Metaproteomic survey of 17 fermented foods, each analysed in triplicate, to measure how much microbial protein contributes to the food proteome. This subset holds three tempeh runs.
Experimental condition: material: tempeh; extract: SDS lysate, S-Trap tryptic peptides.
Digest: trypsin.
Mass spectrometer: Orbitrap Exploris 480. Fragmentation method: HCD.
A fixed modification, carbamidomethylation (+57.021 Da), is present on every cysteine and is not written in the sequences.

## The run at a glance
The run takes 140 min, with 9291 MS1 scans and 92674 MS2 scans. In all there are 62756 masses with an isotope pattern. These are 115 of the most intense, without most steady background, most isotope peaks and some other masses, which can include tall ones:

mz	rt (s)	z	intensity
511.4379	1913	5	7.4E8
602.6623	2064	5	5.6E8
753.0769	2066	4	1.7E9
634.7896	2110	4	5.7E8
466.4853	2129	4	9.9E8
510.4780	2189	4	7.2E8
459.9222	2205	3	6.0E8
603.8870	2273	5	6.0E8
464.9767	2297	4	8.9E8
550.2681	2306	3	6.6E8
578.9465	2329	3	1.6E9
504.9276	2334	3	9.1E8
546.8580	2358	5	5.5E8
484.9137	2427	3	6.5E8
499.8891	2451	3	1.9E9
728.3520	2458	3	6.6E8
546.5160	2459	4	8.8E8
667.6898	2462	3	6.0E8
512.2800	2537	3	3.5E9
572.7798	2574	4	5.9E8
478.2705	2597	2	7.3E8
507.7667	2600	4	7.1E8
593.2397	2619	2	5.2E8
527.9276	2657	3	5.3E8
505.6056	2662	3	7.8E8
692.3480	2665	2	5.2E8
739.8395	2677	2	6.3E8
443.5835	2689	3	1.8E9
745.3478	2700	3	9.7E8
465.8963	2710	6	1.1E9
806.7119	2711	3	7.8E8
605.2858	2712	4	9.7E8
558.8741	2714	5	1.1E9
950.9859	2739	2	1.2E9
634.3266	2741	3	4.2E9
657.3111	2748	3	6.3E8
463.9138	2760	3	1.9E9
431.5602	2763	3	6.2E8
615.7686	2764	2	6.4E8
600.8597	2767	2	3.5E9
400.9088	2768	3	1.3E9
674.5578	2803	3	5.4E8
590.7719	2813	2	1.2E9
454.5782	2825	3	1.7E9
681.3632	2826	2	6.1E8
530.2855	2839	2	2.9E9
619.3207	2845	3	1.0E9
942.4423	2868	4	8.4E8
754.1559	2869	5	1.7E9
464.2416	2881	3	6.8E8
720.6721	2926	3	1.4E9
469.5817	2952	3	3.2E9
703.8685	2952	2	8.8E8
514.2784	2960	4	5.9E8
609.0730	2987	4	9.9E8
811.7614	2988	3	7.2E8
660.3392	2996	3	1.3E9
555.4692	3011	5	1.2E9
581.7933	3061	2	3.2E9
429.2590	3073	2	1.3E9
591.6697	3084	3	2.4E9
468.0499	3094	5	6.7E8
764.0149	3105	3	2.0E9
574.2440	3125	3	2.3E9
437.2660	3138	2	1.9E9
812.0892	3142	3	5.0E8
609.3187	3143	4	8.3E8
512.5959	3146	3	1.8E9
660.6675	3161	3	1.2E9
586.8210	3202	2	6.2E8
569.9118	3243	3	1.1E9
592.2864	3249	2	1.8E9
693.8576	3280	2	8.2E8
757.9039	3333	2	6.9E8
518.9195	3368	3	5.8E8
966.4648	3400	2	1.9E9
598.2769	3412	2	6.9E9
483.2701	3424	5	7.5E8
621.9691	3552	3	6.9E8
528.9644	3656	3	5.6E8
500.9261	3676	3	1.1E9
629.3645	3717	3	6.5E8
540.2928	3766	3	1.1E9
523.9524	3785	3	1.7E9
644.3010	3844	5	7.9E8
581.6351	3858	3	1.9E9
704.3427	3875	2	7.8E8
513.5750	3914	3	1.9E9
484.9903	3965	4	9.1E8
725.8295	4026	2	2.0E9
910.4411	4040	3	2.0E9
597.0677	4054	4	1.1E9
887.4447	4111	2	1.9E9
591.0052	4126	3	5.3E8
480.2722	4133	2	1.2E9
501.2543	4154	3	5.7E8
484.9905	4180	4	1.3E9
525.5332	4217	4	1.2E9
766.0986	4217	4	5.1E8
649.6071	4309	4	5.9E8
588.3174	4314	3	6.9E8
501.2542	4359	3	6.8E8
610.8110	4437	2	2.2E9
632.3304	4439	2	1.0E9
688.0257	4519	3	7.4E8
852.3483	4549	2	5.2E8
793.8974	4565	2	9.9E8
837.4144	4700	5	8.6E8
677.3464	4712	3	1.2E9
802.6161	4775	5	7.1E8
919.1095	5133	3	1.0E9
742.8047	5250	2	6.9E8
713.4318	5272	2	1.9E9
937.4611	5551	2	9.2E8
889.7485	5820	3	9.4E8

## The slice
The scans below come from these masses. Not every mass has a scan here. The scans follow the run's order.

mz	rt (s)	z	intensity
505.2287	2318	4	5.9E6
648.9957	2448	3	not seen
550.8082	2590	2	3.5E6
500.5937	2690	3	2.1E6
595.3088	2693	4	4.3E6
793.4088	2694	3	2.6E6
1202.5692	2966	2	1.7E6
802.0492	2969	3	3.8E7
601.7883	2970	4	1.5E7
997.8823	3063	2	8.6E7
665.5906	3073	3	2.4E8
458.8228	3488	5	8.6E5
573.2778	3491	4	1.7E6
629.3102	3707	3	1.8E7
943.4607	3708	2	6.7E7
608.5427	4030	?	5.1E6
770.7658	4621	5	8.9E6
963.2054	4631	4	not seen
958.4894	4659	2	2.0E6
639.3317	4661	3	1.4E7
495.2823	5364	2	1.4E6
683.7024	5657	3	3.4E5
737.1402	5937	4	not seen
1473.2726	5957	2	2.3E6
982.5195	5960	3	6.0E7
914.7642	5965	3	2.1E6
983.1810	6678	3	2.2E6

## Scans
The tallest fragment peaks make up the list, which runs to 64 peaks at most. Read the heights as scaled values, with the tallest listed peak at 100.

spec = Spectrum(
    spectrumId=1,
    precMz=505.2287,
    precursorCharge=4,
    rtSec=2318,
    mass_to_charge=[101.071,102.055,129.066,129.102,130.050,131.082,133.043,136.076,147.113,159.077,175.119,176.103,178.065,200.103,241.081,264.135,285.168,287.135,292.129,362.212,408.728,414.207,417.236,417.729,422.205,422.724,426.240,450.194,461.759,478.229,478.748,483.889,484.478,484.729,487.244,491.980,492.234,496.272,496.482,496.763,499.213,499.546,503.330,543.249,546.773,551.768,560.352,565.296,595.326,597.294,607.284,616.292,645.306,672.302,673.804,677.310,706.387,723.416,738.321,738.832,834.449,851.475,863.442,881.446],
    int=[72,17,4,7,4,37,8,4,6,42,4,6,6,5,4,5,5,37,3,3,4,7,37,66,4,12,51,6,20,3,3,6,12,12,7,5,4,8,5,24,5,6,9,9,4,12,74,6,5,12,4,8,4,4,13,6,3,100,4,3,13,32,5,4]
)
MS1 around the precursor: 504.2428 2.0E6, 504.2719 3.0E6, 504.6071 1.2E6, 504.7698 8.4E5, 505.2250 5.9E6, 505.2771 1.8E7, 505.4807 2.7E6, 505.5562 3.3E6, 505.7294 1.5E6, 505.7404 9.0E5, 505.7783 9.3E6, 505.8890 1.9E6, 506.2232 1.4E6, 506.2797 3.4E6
Best match: RQEEEDEEEPTRWER
Match confidence: 90%
Close rivals: none found
Annotation:
175.12  y1
422.72  y6++
487.24  y7++
551.77  y8++
616.29  y9++
673.80  y10++
738.32  y11++
285.17  b2
414.21  b3
543.25  b4
672.30  b5
287.14  y2-NH3
607.28  y9-H2O++
101.07  imm. Q
102.06  imm. E

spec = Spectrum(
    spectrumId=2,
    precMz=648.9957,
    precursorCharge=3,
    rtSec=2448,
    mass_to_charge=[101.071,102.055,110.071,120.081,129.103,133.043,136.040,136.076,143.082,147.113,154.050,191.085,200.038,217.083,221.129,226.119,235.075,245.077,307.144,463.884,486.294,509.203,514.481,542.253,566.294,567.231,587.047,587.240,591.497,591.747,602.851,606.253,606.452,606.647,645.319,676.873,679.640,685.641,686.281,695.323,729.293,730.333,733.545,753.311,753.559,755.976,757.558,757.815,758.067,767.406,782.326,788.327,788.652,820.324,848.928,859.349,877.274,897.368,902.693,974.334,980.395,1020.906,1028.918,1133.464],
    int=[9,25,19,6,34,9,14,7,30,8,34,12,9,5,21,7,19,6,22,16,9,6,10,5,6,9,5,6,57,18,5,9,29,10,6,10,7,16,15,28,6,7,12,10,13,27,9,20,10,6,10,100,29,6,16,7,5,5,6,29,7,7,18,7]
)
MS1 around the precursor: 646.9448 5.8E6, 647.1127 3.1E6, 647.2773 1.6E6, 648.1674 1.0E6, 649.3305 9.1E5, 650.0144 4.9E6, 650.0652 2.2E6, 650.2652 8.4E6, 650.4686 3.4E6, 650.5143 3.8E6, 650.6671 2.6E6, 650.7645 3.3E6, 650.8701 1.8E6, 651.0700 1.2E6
Best match: TFGATHTVNSAKEDPIEK
Match confidence: 60%
Close rivals: none found
Annotation:
147.11  y1
486.29  y4
848.93  y16++
730.33  b14++
129.10  y1-H2O
221.13  a2
102.06  imm. E
110.07  imm. H
120.08  imm. F

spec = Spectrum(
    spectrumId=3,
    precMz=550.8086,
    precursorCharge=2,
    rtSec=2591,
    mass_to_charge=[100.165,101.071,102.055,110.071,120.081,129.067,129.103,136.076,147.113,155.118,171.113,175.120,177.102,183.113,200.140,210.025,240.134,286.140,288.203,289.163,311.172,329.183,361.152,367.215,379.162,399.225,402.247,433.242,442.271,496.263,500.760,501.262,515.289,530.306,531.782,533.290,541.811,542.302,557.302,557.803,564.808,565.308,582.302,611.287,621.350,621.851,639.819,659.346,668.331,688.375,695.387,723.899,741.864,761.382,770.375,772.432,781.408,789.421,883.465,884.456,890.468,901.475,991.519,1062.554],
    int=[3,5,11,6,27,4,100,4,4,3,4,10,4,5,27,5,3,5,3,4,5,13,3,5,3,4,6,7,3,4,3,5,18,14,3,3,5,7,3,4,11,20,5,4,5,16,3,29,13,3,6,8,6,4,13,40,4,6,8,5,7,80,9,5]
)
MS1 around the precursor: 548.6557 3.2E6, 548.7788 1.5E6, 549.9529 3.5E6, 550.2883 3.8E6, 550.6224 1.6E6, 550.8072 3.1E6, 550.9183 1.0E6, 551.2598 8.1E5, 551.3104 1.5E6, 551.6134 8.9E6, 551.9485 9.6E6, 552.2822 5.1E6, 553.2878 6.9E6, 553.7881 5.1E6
Best match: AKELEQLNR
Match confidence: 99%
Close rivals: none found
Annotation:
175.12  y1
289.16  y2
402.25  y3
530.31  y4
659.35  y5
772.43  y6
901.48  y7
515.29  y8++
200.14  b2
329.18  b3
442.27  b4
883.47  y7-H2O
884.46  y7-NH3
183.11  b2-NH3
311.17  b3-H2O
101.07  imm. Q
102.06  imm. E

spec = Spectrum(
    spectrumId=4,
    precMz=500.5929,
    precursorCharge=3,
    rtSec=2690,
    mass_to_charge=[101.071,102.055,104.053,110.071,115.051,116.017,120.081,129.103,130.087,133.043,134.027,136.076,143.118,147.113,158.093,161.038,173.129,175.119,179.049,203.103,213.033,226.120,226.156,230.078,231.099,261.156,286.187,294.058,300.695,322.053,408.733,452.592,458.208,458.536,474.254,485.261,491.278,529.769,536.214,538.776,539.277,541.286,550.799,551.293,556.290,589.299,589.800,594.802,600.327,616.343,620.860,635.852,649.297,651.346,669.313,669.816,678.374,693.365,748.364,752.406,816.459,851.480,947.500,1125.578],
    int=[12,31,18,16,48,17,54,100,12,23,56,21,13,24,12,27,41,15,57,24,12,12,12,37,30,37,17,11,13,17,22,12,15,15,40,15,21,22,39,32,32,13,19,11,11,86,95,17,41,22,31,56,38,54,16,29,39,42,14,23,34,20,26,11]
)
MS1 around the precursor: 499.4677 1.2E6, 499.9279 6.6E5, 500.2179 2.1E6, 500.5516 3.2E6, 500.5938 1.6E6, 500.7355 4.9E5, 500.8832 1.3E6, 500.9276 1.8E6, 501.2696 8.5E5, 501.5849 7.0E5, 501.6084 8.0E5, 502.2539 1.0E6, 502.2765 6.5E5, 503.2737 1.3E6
Best match: GGDAVRPVVICDNK
Match confidence: 99%
Close rivals: none found
Annotation:
147.11  y1
261.16  y2
536.21  y4
649.30  y5
748.36  y6
550.80  y9++
600.33  y10++
635.85  y11++
693.37  y12++
115.05  b2
230.08  b3
556.29  b6
752.41  b8
851.48  b9
129.10  y1-H2O
130.09  y1-NH3
133.04  imm. C(cam)

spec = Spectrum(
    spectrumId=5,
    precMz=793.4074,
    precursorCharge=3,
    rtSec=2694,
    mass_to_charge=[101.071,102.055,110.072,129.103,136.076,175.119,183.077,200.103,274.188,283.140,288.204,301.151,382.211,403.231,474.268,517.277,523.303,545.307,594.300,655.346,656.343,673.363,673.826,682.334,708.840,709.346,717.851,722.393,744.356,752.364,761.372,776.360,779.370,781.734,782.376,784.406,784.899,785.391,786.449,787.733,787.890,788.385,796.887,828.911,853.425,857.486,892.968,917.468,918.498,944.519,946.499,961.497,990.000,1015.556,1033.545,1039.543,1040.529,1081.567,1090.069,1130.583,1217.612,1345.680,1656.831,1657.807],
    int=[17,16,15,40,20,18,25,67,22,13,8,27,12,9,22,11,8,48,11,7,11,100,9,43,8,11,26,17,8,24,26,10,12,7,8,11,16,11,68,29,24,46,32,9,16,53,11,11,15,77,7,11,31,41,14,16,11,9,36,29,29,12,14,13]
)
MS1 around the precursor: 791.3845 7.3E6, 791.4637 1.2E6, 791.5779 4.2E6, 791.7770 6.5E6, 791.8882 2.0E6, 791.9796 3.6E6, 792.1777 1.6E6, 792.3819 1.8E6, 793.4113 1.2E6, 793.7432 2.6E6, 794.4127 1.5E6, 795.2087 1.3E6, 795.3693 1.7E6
Best match: AQTVGHKPVDQSDASAIQAAEVR
Match confidence: 99%
Close rivals: none found
Annotation:
175.12  y1
274.19  y2
403.23  y3
474.27  y4
545.31  y5
673.36  y6
786.45  y7
857.49  y8
944.52  y9
1015.56  y10
1130.58  y11
1217.61  y12
1345.68  y13
1656.83  y16
828.91  y16++
892.97  y17++
961.50  y18++
990.00  y19++
1039.54  y20++
1090.07  y21++
200.10  b2
301.15  b3
594.30  b6
722.39  b7
1033.55  b10
517.28  b10++
682.33  b13++
717.85  b14++
761.37  b15++
796.89  b16++
853.43  b17++
917.47  b18++
655.35  y6-H2O
656.34  y6-NH3
183.08  b2-NH3
283.14  b3-H2O
382.21  b4-H2O
673.83  b13-NH3++
708.84  b14-H2O++
709.35  b14-NH3++
752.36  b15-H2O++
787.89  b16-H2O++
788.39  b16-NH3++
787.73  precursor-NH3+++
101.07  imm. Q
102.06  imm. E
110.07  imm. H

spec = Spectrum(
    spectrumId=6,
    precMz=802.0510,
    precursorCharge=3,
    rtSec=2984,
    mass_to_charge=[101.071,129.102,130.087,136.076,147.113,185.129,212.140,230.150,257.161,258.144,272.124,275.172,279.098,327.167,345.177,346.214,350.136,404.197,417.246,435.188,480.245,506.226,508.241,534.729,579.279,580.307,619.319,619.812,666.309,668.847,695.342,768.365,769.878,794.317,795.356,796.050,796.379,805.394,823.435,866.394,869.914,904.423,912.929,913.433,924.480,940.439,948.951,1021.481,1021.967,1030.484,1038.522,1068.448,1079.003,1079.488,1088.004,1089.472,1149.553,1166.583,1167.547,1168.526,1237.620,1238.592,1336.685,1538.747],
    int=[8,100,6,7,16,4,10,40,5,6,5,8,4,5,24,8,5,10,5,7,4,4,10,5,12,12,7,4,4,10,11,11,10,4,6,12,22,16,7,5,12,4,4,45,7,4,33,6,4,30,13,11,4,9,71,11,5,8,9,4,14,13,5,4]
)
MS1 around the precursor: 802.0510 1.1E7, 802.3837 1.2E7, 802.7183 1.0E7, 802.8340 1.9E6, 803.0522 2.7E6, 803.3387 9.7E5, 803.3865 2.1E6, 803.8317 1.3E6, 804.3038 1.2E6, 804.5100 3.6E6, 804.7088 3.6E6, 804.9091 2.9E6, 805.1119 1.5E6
Best match: TKDYASEASDVAQNTKDYAAQK
Match confidence: 99%
Close rivals: none found
Annotation:
147.11  y1
275.17  y2
417.25  y4
580.31  y5
695.34  y6
823.44  y7
924.48  y8
1038.52  y9
1166.58  y10
1237.62  y11
619.32  y11++
1336.69  y12
668.85  y12++
1538.75  y14
769.88  y14++
805.39  y15++
869.91  y16++
913.43  y17++
948.95  y18++
1030.48  y19++
1088.00  y20++
768.37  y21+++
230.15  b2
345.18  b3
508.24  b4
579.28  b5
666.31  b6
795.36  b7
866.39  b8
1068.45  b10
534.73  b10++
129.10  y1-H2O
130.09  y1-NH3
257.16  y2-H2O
258.14  y2-NH3
1149.55  y10-NH3
904.42  y17-H2O++
940.44  y18-NH3++
1021.97  y19-NH3++
1079.49  y20-NH3++
212.14  b2-H2O
327.17  b3-H2O
480.25  a4
796.05  precursor-H2O+++
796.38  precursor-NH3+++
279.10  internal-DY
350.14  internal-DYA
101.07  imm. Q
136.08  imm. Y

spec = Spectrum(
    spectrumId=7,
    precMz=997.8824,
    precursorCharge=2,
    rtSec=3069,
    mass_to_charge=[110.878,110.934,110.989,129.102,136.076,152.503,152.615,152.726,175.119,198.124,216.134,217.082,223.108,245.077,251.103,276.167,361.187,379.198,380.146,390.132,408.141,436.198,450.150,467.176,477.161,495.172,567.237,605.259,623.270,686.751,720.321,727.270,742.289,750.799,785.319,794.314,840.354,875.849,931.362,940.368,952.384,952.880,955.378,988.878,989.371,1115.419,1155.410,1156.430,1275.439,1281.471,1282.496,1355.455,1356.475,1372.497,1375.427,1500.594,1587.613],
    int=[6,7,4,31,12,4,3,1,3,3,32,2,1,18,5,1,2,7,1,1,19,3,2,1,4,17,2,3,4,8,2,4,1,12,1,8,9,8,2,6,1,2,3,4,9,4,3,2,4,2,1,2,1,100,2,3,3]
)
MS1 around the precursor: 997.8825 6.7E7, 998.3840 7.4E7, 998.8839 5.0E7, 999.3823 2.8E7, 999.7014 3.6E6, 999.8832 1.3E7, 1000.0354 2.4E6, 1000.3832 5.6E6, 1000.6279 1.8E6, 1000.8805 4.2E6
Best match: DEYSKPCCDLCMCTR
Match confidence: 99%
Close rivals: none found
Annotation:
175.12  y1
276.17  y2
436.20  y3
567.24  y4
727.27  y5
840.35  y6
955.38  y7
1115.42  y8
1275.44  y9
1372.50  y10
686.75  y10++
1500.59  y11
750.80  y11++
1587.61  y12
794.31  y12++
875.85  y13++
940.37  y14++
245.08  b2
408.14  b3
495.17  b4
623.27  b5
720.32  b6
1155.41  b9
742.29  y11-NH3++
931.36  y14-H2O++
390.13  b3-H2O
477.16  b4-H2O
605.26  b5-H2O
217.08  a2
380.15  a3
467.18  a4
988.88  precursor-H2O++
989.37  precursor-NH3++
198.12  internal-SK-H2O
216.13  internal-SK
223.11  internal-YS-CO
251.10  internal-YS
361.19  internal-YSK-H2O
379.20  internal-YSK
136.08  imm. Y

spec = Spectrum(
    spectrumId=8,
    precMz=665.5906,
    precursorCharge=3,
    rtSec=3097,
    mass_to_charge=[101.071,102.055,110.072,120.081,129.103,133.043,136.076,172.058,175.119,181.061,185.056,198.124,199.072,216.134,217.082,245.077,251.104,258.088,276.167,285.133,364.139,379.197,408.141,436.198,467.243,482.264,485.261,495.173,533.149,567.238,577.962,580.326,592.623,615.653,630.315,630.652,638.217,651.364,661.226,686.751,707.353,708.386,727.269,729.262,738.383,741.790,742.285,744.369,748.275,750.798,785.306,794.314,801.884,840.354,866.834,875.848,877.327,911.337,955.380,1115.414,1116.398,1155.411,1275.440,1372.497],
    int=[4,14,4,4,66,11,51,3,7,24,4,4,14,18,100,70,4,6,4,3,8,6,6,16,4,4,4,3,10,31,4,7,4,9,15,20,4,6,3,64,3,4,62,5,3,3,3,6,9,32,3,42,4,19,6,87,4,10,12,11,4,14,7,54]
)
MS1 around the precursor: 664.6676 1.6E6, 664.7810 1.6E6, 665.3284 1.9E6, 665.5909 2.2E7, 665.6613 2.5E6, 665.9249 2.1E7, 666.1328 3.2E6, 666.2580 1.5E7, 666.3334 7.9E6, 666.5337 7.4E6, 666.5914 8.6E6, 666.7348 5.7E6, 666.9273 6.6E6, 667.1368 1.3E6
The same neutral mass as scan 7, in a different charge state and at about the same time. Recurring here: that scan's y7, y8, y9, y10, y10++, y11++, y12++ and y13++.
Best match: DEYSKPCCDLCMCTR
Match confidence: 99%
Close rivals: none found
Annotation:
175.12  y1
276.17  y2
436.20  y3
567.24  y4
727.27  y5
364.14  y5++
840.35  y6
955.38  y7
1115.41  y8
1275.44  y9
1372.50  y10
686.75  y10++
750.80  y11++
794.31  y12++
875.85  y13++
245.08  b2
408.14  b3
495.17  b4
1155.41  b9
741.79  y11-H2O++
742.29  y11-NH3++
785.31  y12-H2O++
866.83  y13-H2O++
217.08  a2
198.12  internal-SK-H2O
216.13  internal-SK
251.10  internal-YS
379.20  internal-YSK
533.15  internal-PCCD
102.06  imm. E
133.04  imm. C(cam)
136.08  imm. Y

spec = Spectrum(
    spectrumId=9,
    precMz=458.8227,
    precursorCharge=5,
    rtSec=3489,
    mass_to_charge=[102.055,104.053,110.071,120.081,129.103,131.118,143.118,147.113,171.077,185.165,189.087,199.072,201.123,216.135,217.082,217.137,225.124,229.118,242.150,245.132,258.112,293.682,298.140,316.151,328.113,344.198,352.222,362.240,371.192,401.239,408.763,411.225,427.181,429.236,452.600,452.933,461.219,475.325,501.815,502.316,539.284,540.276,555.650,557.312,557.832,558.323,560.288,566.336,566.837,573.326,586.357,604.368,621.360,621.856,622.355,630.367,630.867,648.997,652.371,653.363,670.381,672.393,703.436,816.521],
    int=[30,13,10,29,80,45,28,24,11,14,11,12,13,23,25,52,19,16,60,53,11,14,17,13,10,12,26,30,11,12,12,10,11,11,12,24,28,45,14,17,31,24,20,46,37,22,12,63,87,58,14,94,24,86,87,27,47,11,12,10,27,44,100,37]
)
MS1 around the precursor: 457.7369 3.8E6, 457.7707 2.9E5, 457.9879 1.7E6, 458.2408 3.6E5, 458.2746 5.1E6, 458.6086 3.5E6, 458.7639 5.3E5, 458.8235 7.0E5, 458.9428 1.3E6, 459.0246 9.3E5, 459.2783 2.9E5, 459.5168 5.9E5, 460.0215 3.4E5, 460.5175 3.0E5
Best match: TDESEHFVWKDDIKVPCGK
Match confidence: 90%
Close rivals: none found
Annotation:
147.11  y1
461.22  y4
560.29  y5
401.24  y7++
649.00  y16+++
217.08  b2
129.10  y1-H2O
199.07  b2-H2O
328.11  b3-H2O
189.09  a2
102.06  imm. E
110.07  imm. H
120.08  imm. F
Probable co-eluting peptide: LQESVIVEISKK [z=3] - b2 242.15, y3 362.24, b3 371.19, y4 475.33, y5 604.37, b6 670.38, y6 703.44, y7 816.52

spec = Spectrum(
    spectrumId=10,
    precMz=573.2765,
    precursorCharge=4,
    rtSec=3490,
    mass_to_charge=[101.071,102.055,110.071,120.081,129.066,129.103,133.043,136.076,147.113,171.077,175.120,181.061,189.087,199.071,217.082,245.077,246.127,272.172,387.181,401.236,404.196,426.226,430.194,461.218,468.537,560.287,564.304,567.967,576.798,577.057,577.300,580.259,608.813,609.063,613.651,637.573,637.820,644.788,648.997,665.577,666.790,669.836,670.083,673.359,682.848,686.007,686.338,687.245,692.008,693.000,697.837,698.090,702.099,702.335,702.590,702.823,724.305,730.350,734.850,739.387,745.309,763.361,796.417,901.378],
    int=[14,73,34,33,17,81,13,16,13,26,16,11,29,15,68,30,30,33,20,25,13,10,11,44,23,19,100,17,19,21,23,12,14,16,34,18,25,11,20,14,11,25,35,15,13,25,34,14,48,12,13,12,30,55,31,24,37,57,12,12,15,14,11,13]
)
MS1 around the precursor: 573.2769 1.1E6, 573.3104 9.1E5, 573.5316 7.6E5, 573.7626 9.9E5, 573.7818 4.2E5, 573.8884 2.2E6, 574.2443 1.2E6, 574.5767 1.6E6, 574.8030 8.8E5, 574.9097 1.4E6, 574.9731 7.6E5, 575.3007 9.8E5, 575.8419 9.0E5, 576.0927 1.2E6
The same neutral mass as scan 9, at another charge and at about the same time. Shared peaks include that scan's b2, y1, y4, y5, y7++ and y16+++.
Best match: TDESEHFVWKDDIKVPCGK
Match confidence: 99%
Close rivals: none found
Annotation:
147.11  y1
461.22  y4
560.29  y5
401.24  y7++
796.42  y13++
649.00  y16+++
692.01  y17+++
730.35  y18+++
217.08  b2
745.31  b12++
129.10  y1-H2O
199.07  b2-H2O
189.09  a2
102.06  imm. E
110.07  imm. H
120.08  imm. F
133.04  imm. C(cam)

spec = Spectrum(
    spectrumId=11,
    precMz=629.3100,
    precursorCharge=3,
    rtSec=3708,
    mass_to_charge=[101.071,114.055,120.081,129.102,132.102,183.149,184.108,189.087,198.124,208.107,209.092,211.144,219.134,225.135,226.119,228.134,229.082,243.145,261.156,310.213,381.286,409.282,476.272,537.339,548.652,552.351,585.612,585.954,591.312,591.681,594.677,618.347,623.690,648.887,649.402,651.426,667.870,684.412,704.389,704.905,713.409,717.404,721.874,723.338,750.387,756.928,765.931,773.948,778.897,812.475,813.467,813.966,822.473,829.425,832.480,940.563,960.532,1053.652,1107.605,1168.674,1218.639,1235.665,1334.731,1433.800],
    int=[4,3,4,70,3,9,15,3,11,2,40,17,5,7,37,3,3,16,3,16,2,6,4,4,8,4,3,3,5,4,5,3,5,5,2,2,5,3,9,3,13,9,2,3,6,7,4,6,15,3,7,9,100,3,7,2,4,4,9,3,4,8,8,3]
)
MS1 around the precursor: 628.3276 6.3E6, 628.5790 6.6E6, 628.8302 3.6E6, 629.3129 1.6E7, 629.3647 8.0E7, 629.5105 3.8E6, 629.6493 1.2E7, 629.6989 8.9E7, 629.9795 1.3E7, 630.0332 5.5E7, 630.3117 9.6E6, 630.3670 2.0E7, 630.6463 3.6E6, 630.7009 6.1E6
Best match: (ac)-ADTGGGDAVRPVVICDNK
Match confidence: 90%
Close rivals: none found
Annotation:
261.16  y2
721.87  y13++
750.39  y14++
778.90  y15++
829.43  y16++
114.06  b1
229.08  b2
129.10  y1-H2O
243.15  y2-H2O

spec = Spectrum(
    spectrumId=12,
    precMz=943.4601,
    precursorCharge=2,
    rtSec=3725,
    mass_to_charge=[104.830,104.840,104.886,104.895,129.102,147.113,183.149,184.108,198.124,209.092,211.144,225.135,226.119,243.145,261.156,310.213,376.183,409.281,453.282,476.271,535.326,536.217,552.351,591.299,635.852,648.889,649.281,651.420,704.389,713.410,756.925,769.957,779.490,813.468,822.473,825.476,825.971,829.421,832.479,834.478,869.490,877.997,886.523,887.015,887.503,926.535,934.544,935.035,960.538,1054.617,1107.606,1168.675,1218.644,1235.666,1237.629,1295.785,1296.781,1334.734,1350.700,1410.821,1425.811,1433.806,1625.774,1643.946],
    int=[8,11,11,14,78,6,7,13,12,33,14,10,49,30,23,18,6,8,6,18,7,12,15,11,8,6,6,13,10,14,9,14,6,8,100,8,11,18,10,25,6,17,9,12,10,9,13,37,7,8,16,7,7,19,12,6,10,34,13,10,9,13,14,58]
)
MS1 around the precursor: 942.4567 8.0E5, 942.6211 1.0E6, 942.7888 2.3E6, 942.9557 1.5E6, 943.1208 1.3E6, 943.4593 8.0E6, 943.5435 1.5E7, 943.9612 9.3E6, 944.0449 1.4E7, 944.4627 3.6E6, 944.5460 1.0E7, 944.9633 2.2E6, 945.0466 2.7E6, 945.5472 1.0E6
Against scan 4, the neutral mass is about 386.15 Da heavier. Shared peaks include scan 4's y1, y2, y4 and y11++. Shifted by that mass: scan 4's b9 to 1237.63 (b13 here).
Best match: (ac)-ADTGGGDAVRPVVICDNK
Match confidence: 90%
Close rivals: none found
Annotation:
147.11  y1
261.16  y2
376.18  y3
536.22  y4
635.85  y11++
829.42  y16++
1237.63  b13
1350.70  b14
1625.77  b16
129.10  y1-H2O
243.15  y2-H2O

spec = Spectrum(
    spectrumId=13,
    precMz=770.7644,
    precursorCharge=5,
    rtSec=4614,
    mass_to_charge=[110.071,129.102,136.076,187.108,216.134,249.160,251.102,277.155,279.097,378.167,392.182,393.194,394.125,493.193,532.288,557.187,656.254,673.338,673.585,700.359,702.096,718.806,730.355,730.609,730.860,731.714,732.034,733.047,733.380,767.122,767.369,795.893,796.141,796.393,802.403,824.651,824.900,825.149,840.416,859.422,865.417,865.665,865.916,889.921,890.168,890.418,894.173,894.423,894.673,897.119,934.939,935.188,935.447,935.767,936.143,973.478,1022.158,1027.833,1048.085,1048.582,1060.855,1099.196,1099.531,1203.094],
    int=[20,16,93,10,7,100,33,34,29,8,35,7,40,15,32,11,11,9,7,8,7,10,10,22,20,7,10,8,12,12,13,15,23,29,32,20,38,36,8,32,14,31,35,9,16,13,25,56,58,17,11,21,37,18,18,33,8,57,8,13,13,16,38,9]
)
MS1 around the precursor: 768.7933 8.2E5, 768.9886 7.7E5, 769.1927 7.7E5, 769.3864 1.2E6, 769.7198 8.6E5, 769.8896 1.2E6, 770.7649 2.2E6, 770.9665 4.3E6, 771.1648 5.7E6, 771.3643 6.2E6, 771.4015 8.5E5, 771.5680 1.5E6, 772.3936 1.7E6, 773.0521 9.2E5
Best match: IYDYDVYNDLGNPDHGENFARPILGGSSTHPYPR
Match confidence: 90%
Close rivals: none found
Annotation:
532.29  y4
731.71  y20+++
1203.09  y22++
802.40  y22+++
840.42  y23+++
859.42  y24+++
897.12  y25+++
935.45  y26+++
973.48  y27+++
1027.83  y28+++
1060.86  y29+++
1099.20  y30+++
277.16  b2
392.18  b3
249.16  a2
767.37  precursor-NH3^5
251.10  internal-YD-CO
279.10  internal-YD
378.17  internal-YDV
394.13  internal-DYD
493.19  internal-DYDV
557.19  internal-YDYD
110.07  imm. H
136.08  imm. Y
1099.53  y30+++ isotope

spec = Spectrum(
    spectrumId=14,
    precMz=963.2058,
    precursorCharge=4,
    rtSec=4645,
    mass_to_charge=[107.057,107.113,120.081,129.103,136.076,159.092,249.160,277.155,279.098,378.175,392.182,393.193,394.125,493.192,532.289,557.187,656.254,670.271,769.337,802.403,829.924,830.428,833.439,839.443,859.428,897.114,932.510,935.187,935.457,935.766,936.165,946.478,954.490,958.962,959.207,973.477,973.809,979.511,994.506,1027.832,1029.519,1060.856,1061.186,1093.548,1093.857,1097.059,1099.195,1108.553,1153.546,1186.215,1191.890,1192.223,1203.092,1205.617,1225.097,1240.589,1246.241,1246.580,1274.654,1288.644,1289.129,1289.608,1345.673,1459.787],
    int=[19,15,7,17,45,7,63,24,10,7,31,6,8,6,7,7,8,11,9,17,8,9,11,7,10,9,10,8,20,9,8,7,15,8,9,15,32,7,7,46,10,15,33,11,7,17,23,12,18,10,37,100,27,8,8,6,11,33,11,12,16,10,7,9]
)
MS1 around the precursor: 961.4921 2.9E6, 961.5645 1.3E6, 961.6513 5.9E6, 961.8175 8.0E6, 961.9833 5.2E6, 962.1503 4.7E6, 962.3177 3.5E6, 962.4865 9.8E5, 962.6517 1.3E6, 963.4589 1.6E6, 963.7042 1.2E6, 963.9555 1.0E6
The same neutral mass as scan 13, in a different charge state. Recurring here: that scan's y22+++, y24+++, y25+++, y26+++, y27+++, y28+++, y29+++ and y30+++.
Best match: IYDYDVYNDLGNPDHGENFARPILGGSSTHPYPR
Match confidence: 90%
Close rivals: none found
Annotation:
532.29  y4
1097.06  y20++
1203.09  y22++
802.40  y22+++
1288.64  y24++
859.43  y24+++
897.11  y25+++
935.46  y26+++
973.48  y27+++
1027.83  y28+++
1060.86  y29+++
1099.20  y30+++
1153.55  y31+++
1191.89  y32+++
1246.24  y33+++
277.16  b2
392.18  b3
670.27  b5
769.34  b6
249.16  a2
958.96  precursor-NH3++++
279.10  internal-YD
394.13  internal-DYD
493.19  internal-DYDV
557.19  internal-YDYD
120.08  imm. F
136.08  imm. Y
959.21  precursor-NH3++++ isotope
973.81  y27+++ isotope
1061.19  y29+++ isotope
1192.22  y32+++ isotope
1246.58  y33+++ isotope
Probable co-eluting peptide: FTFAGKDNIVSSLDNVAK [z=2] - y8 833.44, y9 932.51, b9 994.51, y12 1274.65, y14 1459.79

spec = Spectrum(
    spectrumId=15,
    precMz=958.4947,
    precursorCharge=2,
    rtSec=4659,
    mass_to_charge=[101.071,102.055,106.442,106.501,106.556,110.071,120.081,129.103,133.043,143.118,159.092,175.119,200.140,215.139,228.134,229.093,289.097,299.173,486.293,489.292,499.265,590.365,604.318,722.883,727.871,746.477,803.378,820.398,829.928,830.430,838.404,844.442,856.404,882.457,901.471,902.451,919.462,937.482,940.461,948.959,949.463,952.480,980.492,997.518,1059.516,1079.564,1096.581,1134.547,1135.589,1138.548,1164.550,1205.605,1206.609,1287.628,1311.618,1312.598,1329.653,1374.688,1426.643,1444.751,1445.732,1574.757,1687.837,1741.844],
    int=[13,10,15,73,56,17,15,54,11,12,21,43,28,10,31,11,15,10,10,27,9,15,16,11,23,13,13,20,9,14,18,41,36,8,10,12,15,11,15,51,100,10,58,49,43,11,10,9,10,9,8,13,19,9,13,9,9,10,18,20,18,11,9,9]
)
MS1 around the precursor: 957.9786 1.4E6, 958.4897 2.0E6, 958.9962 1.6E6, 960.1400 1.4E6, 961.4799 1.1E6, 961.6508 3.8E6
Best match: NNPFSFLVPPQESQRR
Match confidence: 85%
Close rivals: none found
Annotation:
175.12  y1
997.52  y8
499.27  y8++
1096.58  y9
844.44  y14++
901.47  y15++
229.09  b2
820.40  b7
919.46  b8
1741.84  b15
882.46  y7-H2O
980.49  y8-NH3
1079.56  y9-NH3
803.38  b7-NH3
902.45  b8-NH3
101.07  imm. Q
102.06  imm. E
120.08  imm. F

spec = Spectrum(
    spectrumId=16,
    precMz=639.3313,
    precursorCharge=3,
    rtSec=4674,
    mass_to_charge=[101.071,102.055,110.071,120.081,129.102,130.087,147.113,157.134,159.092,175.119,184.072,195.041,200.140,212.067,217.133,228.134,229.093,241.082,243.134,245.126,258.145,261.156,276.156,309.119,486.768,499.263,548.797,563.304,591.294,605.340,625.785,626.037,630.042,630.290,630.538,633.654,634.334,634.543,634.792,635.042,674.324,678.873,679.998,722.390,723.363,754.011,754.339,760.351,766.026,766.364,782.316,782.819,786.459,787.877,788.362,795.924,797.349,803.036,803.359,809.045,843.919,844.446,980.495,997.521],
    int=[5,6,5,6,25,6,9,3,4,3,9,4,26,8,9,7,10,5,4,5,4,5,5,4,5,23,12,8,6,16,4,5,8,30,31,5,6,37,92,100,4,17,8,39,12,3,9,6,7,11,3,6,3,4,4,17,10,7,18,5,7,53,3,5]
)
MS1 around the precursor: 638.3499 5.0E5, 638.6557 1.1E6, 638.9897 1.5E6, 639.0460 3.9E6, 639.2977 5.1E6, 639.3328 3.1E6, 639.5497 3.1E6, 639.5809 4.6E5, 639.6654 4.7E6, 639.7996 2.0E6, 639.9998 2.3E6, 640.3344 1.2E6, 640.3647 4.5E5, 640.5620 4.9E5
Same neutral mass as scan 15, in a different charge state and at about the same time. Recurring here: that scan's b2, y1, y8, y8++ and y14++.
Best match: NNPFSFLVPPQESQRR
Match confidence: 99%
Close rivals: none found
Annotation:
175.12  y1
997.52  y8
499.26  y8++
548.80  y9++
605.34  y10++
678.87  y11++
722.39  y12++
795.92  y13++
844.45  y14++
563.30  y14+++
229.09  b2
980.50  y8-NH3
212.07  b2-NH3
309.12  b3-NH3
633.65  precursor-NH3+++
101.07  imm. Q
102.06  imm. E
120.08  imm. F

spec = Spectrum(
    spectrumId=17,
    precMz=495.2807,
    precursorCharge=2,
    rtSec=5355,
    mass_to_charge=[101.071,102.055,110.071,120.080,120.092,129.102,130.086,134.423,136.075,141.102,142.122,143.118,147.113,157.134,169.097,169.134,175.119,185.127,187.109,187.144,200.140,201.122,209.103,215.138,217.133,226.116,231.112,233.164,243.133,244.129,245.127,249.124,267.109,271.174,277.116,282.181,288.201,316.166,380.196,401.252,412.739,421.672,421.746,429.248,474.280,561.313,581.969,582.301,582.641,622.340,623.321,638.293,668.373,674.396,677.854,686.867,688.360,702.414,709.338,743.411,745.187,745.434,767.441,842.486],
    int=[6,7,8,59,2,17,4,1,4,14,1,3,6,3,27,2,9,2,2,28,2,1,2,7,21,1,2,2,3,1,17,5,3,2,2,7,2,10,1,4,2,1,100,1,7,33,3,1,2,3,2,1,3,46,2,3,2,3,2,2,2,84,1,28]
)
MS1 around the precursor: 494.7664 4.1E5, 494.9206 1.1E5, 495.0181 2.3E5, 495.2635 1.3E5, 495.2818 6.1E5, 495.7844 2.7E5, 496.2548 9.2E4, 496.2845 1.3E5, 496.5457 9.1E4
Best match: FPALSWLR
Match confidence: 99%
Close rivals: none found
Annotation:
175.12  y1
288.20  y2
474.28  y3
561.31  y4
674.40  y5
745.43  y6
842.49  y7
421.75  y7++
245.13  b2
316.17  b3
429.25  b4
271.17  y2-NH3
412.74  y7-H2O++
217.13  a2
401.25  a4
141.10  internal-PA-CO
157.13  internal-AL-CO
169.10  internal-PA
185.13  internal-AL
201.12  internal-LS
282.18  internal-PAL
668.37  internal-PALSWL
120.08  imm. F

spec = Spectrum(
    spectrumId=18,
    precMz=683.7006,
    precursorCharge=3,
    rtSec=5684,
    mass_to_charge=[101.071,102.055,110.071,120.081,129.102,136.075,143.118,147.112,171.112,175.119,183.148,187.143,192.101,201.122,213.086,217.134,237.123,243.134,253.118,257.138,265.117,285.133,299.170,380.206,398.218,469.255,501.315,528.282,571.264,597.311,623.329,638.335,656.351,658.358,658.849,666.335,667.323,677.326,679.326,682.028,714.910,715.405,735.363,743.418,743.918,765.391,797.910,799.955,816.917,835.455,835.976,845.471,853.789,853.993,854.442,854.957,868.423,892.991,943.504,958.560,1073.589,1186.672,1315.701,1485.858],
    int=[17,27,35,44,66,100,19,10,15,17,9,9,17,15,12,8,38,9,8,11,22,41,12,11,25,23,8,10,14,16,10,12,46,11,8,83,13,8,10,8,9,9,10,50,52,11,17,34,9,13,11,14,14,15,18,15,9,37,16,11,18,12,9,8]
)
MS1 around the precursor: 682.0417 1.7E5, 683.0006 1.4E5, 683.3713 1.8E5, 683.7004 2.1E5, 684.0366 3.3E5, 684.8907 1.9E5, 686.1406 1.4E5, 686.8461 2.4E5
Best match: YTN(deam)ALGLELDLTDKGLGVR
Match confidence: 95%
Close rivals: none found
Annotation:
175.12  y1
501.32  y5
845.47  y8
958.56  y9
1073.59  y10
1186.67  y11
1315.70  y12
658.36  y12++
714.91  y13++
743.42  y14++
799.96  y15++
892.99  y17++
943.50  y18++
265.12  b2
237.12  a2
102.06  imm. E
136.08  imm. Y
743.92  y14++ isotope

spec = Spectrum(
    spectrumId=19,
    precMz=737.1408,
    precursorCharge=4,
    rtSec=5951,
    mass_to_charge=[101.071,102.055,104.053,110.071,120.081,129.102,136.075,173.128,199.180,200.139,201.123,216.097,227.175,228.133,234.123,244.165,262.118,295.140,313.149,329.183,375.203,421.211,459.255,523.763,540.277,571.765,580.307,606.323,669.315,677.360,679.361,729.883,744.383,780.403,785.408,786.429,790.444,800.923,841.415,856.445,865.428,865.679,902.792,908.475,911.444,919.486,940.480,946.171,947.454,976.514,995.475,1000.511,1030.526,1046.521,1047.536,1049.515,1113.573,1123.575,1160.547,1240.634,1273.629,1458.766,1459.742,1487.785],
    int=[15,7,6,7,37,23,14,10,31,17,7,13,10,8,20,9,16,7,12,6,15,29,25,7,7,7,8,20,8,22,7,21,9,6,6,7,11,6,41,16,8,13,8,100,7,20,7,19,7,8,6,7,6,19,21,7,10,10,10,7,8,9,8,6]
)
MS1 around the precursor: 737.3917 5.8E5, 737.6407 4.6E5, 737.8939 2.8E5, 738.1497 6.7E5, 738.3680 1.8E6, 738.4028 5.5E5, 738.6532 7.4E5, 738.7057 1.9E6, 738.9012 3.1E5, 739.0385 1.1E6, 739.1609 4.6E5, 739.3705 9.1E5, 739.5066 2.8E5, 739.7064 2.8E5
Best match: NFLAGSKDNVISQIPSQVQELAFPGSAK
Match confidence: 90%
Close rivals: none found
Annotation:
459.26  y5
606.32  y6
677.36  y7
790.44  y8
919.49  y9
1047.54  y10
1458.77  y14
729.88  y14++
786.43  y15++
262.12  b2
375.20  b3
947.45  b9
1046.52  b10
523.76  b10++
580.31  b11++
1487.79  b14
129.10  y1-H2O
200.14  y2-H2O
201.12  y2-NH3
1030.53  y10-NH3
234.12  a2
216.10  internal-AGS
295.14  internal-PSQ-H2O
313.15  internal-PSQ
329.18  internal-ISQ
540.28  internal-PSQVQ
669.32  internal-PSQVQE
101.07  imm. Q
102.06  imm. E
120.08  imm. F

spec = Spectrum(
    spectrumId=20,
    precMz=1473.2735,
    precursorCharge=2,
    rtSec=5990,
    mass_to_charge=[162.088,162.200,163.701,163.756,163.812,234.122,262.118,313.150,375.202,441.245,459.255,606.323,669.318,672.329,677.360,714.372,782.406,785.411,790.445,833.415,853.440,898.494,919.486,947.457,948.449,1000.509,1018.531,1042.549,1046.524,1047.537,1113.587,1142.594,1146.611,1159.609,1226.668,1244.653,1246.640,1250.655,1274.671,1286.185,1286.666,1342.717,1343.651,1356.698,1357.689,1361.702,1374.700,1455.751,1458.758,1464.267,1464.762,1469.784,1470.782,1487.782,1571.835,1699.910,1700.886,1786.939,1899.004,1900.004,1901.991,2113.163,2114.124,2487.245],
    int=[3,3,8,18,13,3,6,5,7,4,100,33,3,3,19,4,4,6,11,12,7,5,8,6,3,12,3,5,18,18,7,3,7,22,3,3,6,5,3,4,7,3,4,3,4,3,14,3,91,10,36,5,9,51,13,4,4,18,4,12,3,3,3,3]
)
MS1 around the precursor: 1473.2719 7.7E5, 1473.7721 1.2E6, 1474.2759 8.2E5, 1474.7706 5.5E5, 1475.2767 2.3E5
Same neutral mass as scan 19, at another charge. The peaks in common include scan 19's b14, y5, y6, y7, y8, y9, y10 and y14.
Best match: NFLAGSKDNVISQIPSQVQELAFPGSAK
Match confidence: 99%
Close rivals: none found
Annotation:
459.26  y5
606.32  y6
677.36  y7
790.45  y8
919.49  y9
1047.54  y10
1146.61  y11
1274.67  y12
1361.70  y13
1458.76  y14
1571.84  y15
1699.91  y16
1786.94  y17
1900.00  y18
1250.66  y24++
1342.72  y26++
262.12  b2
375.20  b3
833.42  b8
947.46  b9
1046.52  b10
1159.61  b11
1246.64  b12
1374.70  b13
1487.78  b14
1899.00  b18
441.25  y5-H2O
1356.70  b13-H2O
1469.78  b14-H2O
234.12  a2
1018.53  a10
1464.27  precursor-H2O++
1464.76  precursor-NH3++
313.15  internal-PSQ
669.32  internal-PSQVQE

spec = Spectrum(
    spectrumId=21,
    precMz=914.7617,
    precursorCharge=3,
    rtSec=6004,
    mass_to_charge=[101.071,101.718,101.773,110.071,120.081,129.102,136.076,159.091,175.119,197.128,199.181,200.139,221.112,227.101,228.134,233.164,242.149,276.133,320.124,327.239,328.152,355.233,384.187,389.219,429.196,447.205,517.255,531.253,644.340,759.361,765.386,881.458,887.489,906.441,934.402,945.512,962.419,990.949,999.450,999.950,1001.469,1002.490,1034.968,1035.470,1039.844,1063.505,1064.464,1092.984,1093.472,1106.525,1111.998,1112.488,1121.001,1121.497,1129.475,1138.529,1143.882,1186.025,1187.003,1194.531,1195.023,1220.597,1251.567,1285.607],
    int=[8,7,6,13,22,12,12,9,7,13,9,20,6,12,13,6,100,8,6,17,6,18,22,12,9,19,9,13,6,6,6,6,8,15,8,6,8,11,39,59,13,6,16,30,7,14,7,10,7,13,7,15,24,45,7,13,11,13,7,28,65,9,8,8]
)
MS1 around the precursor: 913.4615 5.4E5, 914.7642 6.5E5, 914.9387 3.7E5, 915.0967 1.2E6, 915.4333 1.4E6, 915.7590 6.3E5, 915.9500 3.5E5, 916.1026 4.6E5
Best match: GALIFGDAPNNMQQFHNQDIFHDL
Match confidence: 99%
Close rivals: none found
Annotation:
384.19  y3
531.25  y4
644.34  y5
759.36  y6
1001.47  y8
1138.53  y9
1285.61  y10
999.45  y16++
1034.97  y17++
1121.00  y19++
1194.53  y20++
242.15  b3
355.23  b4
1106.53  b20++
1121.50  y9-NH3
990.95  y16-NH3++
1112.00  y19-H2O++
1112.49  y19-NH3++
1186.03  y20-NH3++
101.07  a2
327.24  a4
276.13  internal-QF
320.12  internal-FGD
110.07  imm. H
120.08  imm. F
999.95  y16++ isotope
1035.47  y17++ isotope
1195.02  y20++ isotope

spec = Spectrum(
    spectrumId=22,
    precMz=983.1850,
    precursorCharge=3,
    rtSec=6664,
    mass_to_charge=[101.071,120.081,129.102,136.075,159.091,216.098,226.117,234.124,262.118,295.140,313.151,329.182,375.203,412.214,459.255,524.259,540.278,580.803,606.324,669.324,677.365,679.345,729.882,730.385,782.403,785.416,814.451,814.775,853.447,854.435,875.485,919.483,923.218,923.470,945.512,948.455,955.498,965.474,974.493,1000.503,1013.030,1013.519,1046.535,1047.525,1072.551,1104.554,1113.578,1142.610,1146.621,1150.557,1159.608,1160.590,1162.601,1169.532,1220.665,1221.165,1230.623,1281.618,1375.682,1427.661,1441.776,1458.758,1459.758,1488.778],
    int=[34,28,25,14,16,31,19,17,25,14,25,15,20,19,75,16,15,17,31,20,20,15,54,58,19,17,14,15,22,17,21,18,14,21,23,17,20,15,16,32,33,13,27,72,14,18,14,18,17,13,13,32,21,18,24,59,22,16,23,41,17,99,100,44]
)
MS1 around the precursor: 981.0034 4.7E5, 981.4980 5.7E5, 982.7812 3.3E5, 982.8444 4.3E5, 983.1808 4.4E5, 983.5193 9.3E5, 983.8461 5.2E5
Against scan 19, this peptide measures about 2.00 Da heavier. Recurring here: scan 19's b2, b3, y5, y6, y7 and y9.
Best match: NFLAGSKDN(deam)VISQIPSQ(deam)VQELAFPGSAK
Match confidence: 65%
Close rivals: N(deam)FLAGSKDNVISQIPSQVQELAFPGSAK at M+1 (20%)
Annotation (first sequence):
459.26  y5
606.32  y6
677.37  y7
919.48  y9
1146.62  y11
1459.76  y14
730.39  y14++
262.12  b2
375.20  b3
948.46  b9
1047.53  b10
524.26  b10++
1160.59  b11
580.80  b11++
1375.68  b13
1488.78  b14
129.10  y1-H2O
1230.62  b12-NH3
679.35  b13-H2O++
1162.60  b22-H2O++
234.12  a2
216.10  internal-SQ
313.15  internal-PGSA
329.18  internal-ISQ
101.07  imm. Q
120.08  imm. F

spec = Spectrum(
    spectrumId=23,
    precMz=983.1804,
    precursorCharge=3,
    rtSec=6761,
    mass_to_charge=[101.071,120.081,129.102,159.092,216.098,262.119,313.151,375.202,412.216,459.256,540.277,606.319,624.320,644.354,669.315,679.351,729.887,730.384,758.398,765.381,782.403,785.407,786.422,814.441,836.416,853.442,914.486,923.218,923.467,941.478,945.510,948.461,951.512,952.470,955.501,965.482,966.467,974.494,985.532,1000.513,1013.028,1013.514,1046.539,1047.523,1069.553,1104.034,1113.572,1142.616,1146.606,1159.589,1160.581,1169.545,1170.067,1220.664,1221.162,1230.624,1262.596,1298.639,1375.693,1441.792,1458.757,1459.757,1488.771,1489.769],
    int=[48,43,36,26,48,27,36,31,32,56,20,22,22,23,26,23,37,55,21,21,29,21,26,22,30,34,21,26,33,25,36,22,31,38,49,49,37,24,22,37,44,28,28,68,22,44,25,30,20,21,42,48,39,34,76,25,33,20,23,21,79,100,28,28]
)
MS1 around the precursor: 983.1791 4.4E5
Best match: NFLAGSKDN(deam)VISQIPSQVQELAFPGSAK at M+1
Match confidence: 90%
Close rivals: none found
Annotation:
459.26  y5
606.32  y6
1146.61  y11
1458.76  y14
729.89  y14++
786.42  y15++
262.12  b2
375.20  b3
948.46  b9
1047.52  b10
1160.58  b11
624.32  b12++
1375.69  b13
1488.77  b14
129.10  y1-H2O
1230.62  b12-NH3
679.35  b13-H2O++
941.48  b18-H2O++
216.10  internal-AGS
313.15  internal-PSQ
412.22  internal-PSQV
540.28  internal-PSQVQ
101.07  imm. Q
120.08  imm. F
730.38  y14++ isotope
1459.76  y14 isotope
1489.77  b14 isotope

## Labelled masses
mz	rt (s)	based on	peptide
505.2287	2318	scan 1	RQEEEDEEEPTRWER
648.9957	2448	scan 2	TFGATHTVNSAKEDPIEK (uncertain)
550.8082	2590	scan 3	AKELEQLNR
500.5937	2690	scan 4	GGDAVRPVVICDNK
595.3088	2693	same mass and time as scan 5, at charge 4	AQTVGHKPVDQSDASAIQAAEVR
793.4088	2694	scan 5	AQTVGHKPVDQSDASAIQAAEVR
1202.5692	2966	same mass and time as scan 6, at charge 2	TKDYASEASDVAQNTKDYAAQK
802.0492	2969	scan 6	TKDYASEASDVAQNTKDYAAQK
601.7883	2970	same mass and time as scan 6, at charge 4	TKDYASEASDVAQNTKDYAAQK
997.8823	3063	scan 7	DEYSKPCCDLCMCTR
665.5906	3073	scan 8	DEYSKPCCDLCMCTR
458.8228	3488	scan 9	TDESEHFVWKDDIKVPCGK
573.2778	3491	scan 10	TDESEHFVWKDDIKVPCGK
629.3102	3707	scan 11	(ac)-ADTGGGDAVRPVVICDNK
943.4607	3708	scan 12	(ac)-ADTGGGDAVRPVVICDNK
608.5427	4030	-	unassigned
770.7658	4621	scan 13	IYDYDVYNDLGNPDHGENFARPILGGSSTHPYPR
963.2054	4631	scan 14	IYDYDVYNDLGNPDHGENFARPILGGSSTHPYPR
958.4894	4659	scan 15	NNPFSFLVPPQESQRR
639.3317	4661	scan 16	NNPFSFLVPPQESQRR
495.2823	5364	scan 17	FPALSWLR
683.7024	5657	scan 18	YTN(deam)ALGLELDLTDKGLGVR
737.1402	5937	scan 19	NFLAGSKDNVISQIPSQVQELAFPGSAK
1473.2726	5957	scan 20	NFLAGSKDNVISQIPSQVQELAFPGSAK
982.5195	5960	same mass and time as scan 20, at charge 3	NFLAGSKDNVISQIPSQVQELAFPGSAK
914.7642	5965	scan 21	GALIFGDAPNNMQQFHNQDIFHDL
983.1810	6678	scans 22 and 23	NFLAGSKDN(deam)VISQIPSQVQELAFPGSAK at M+1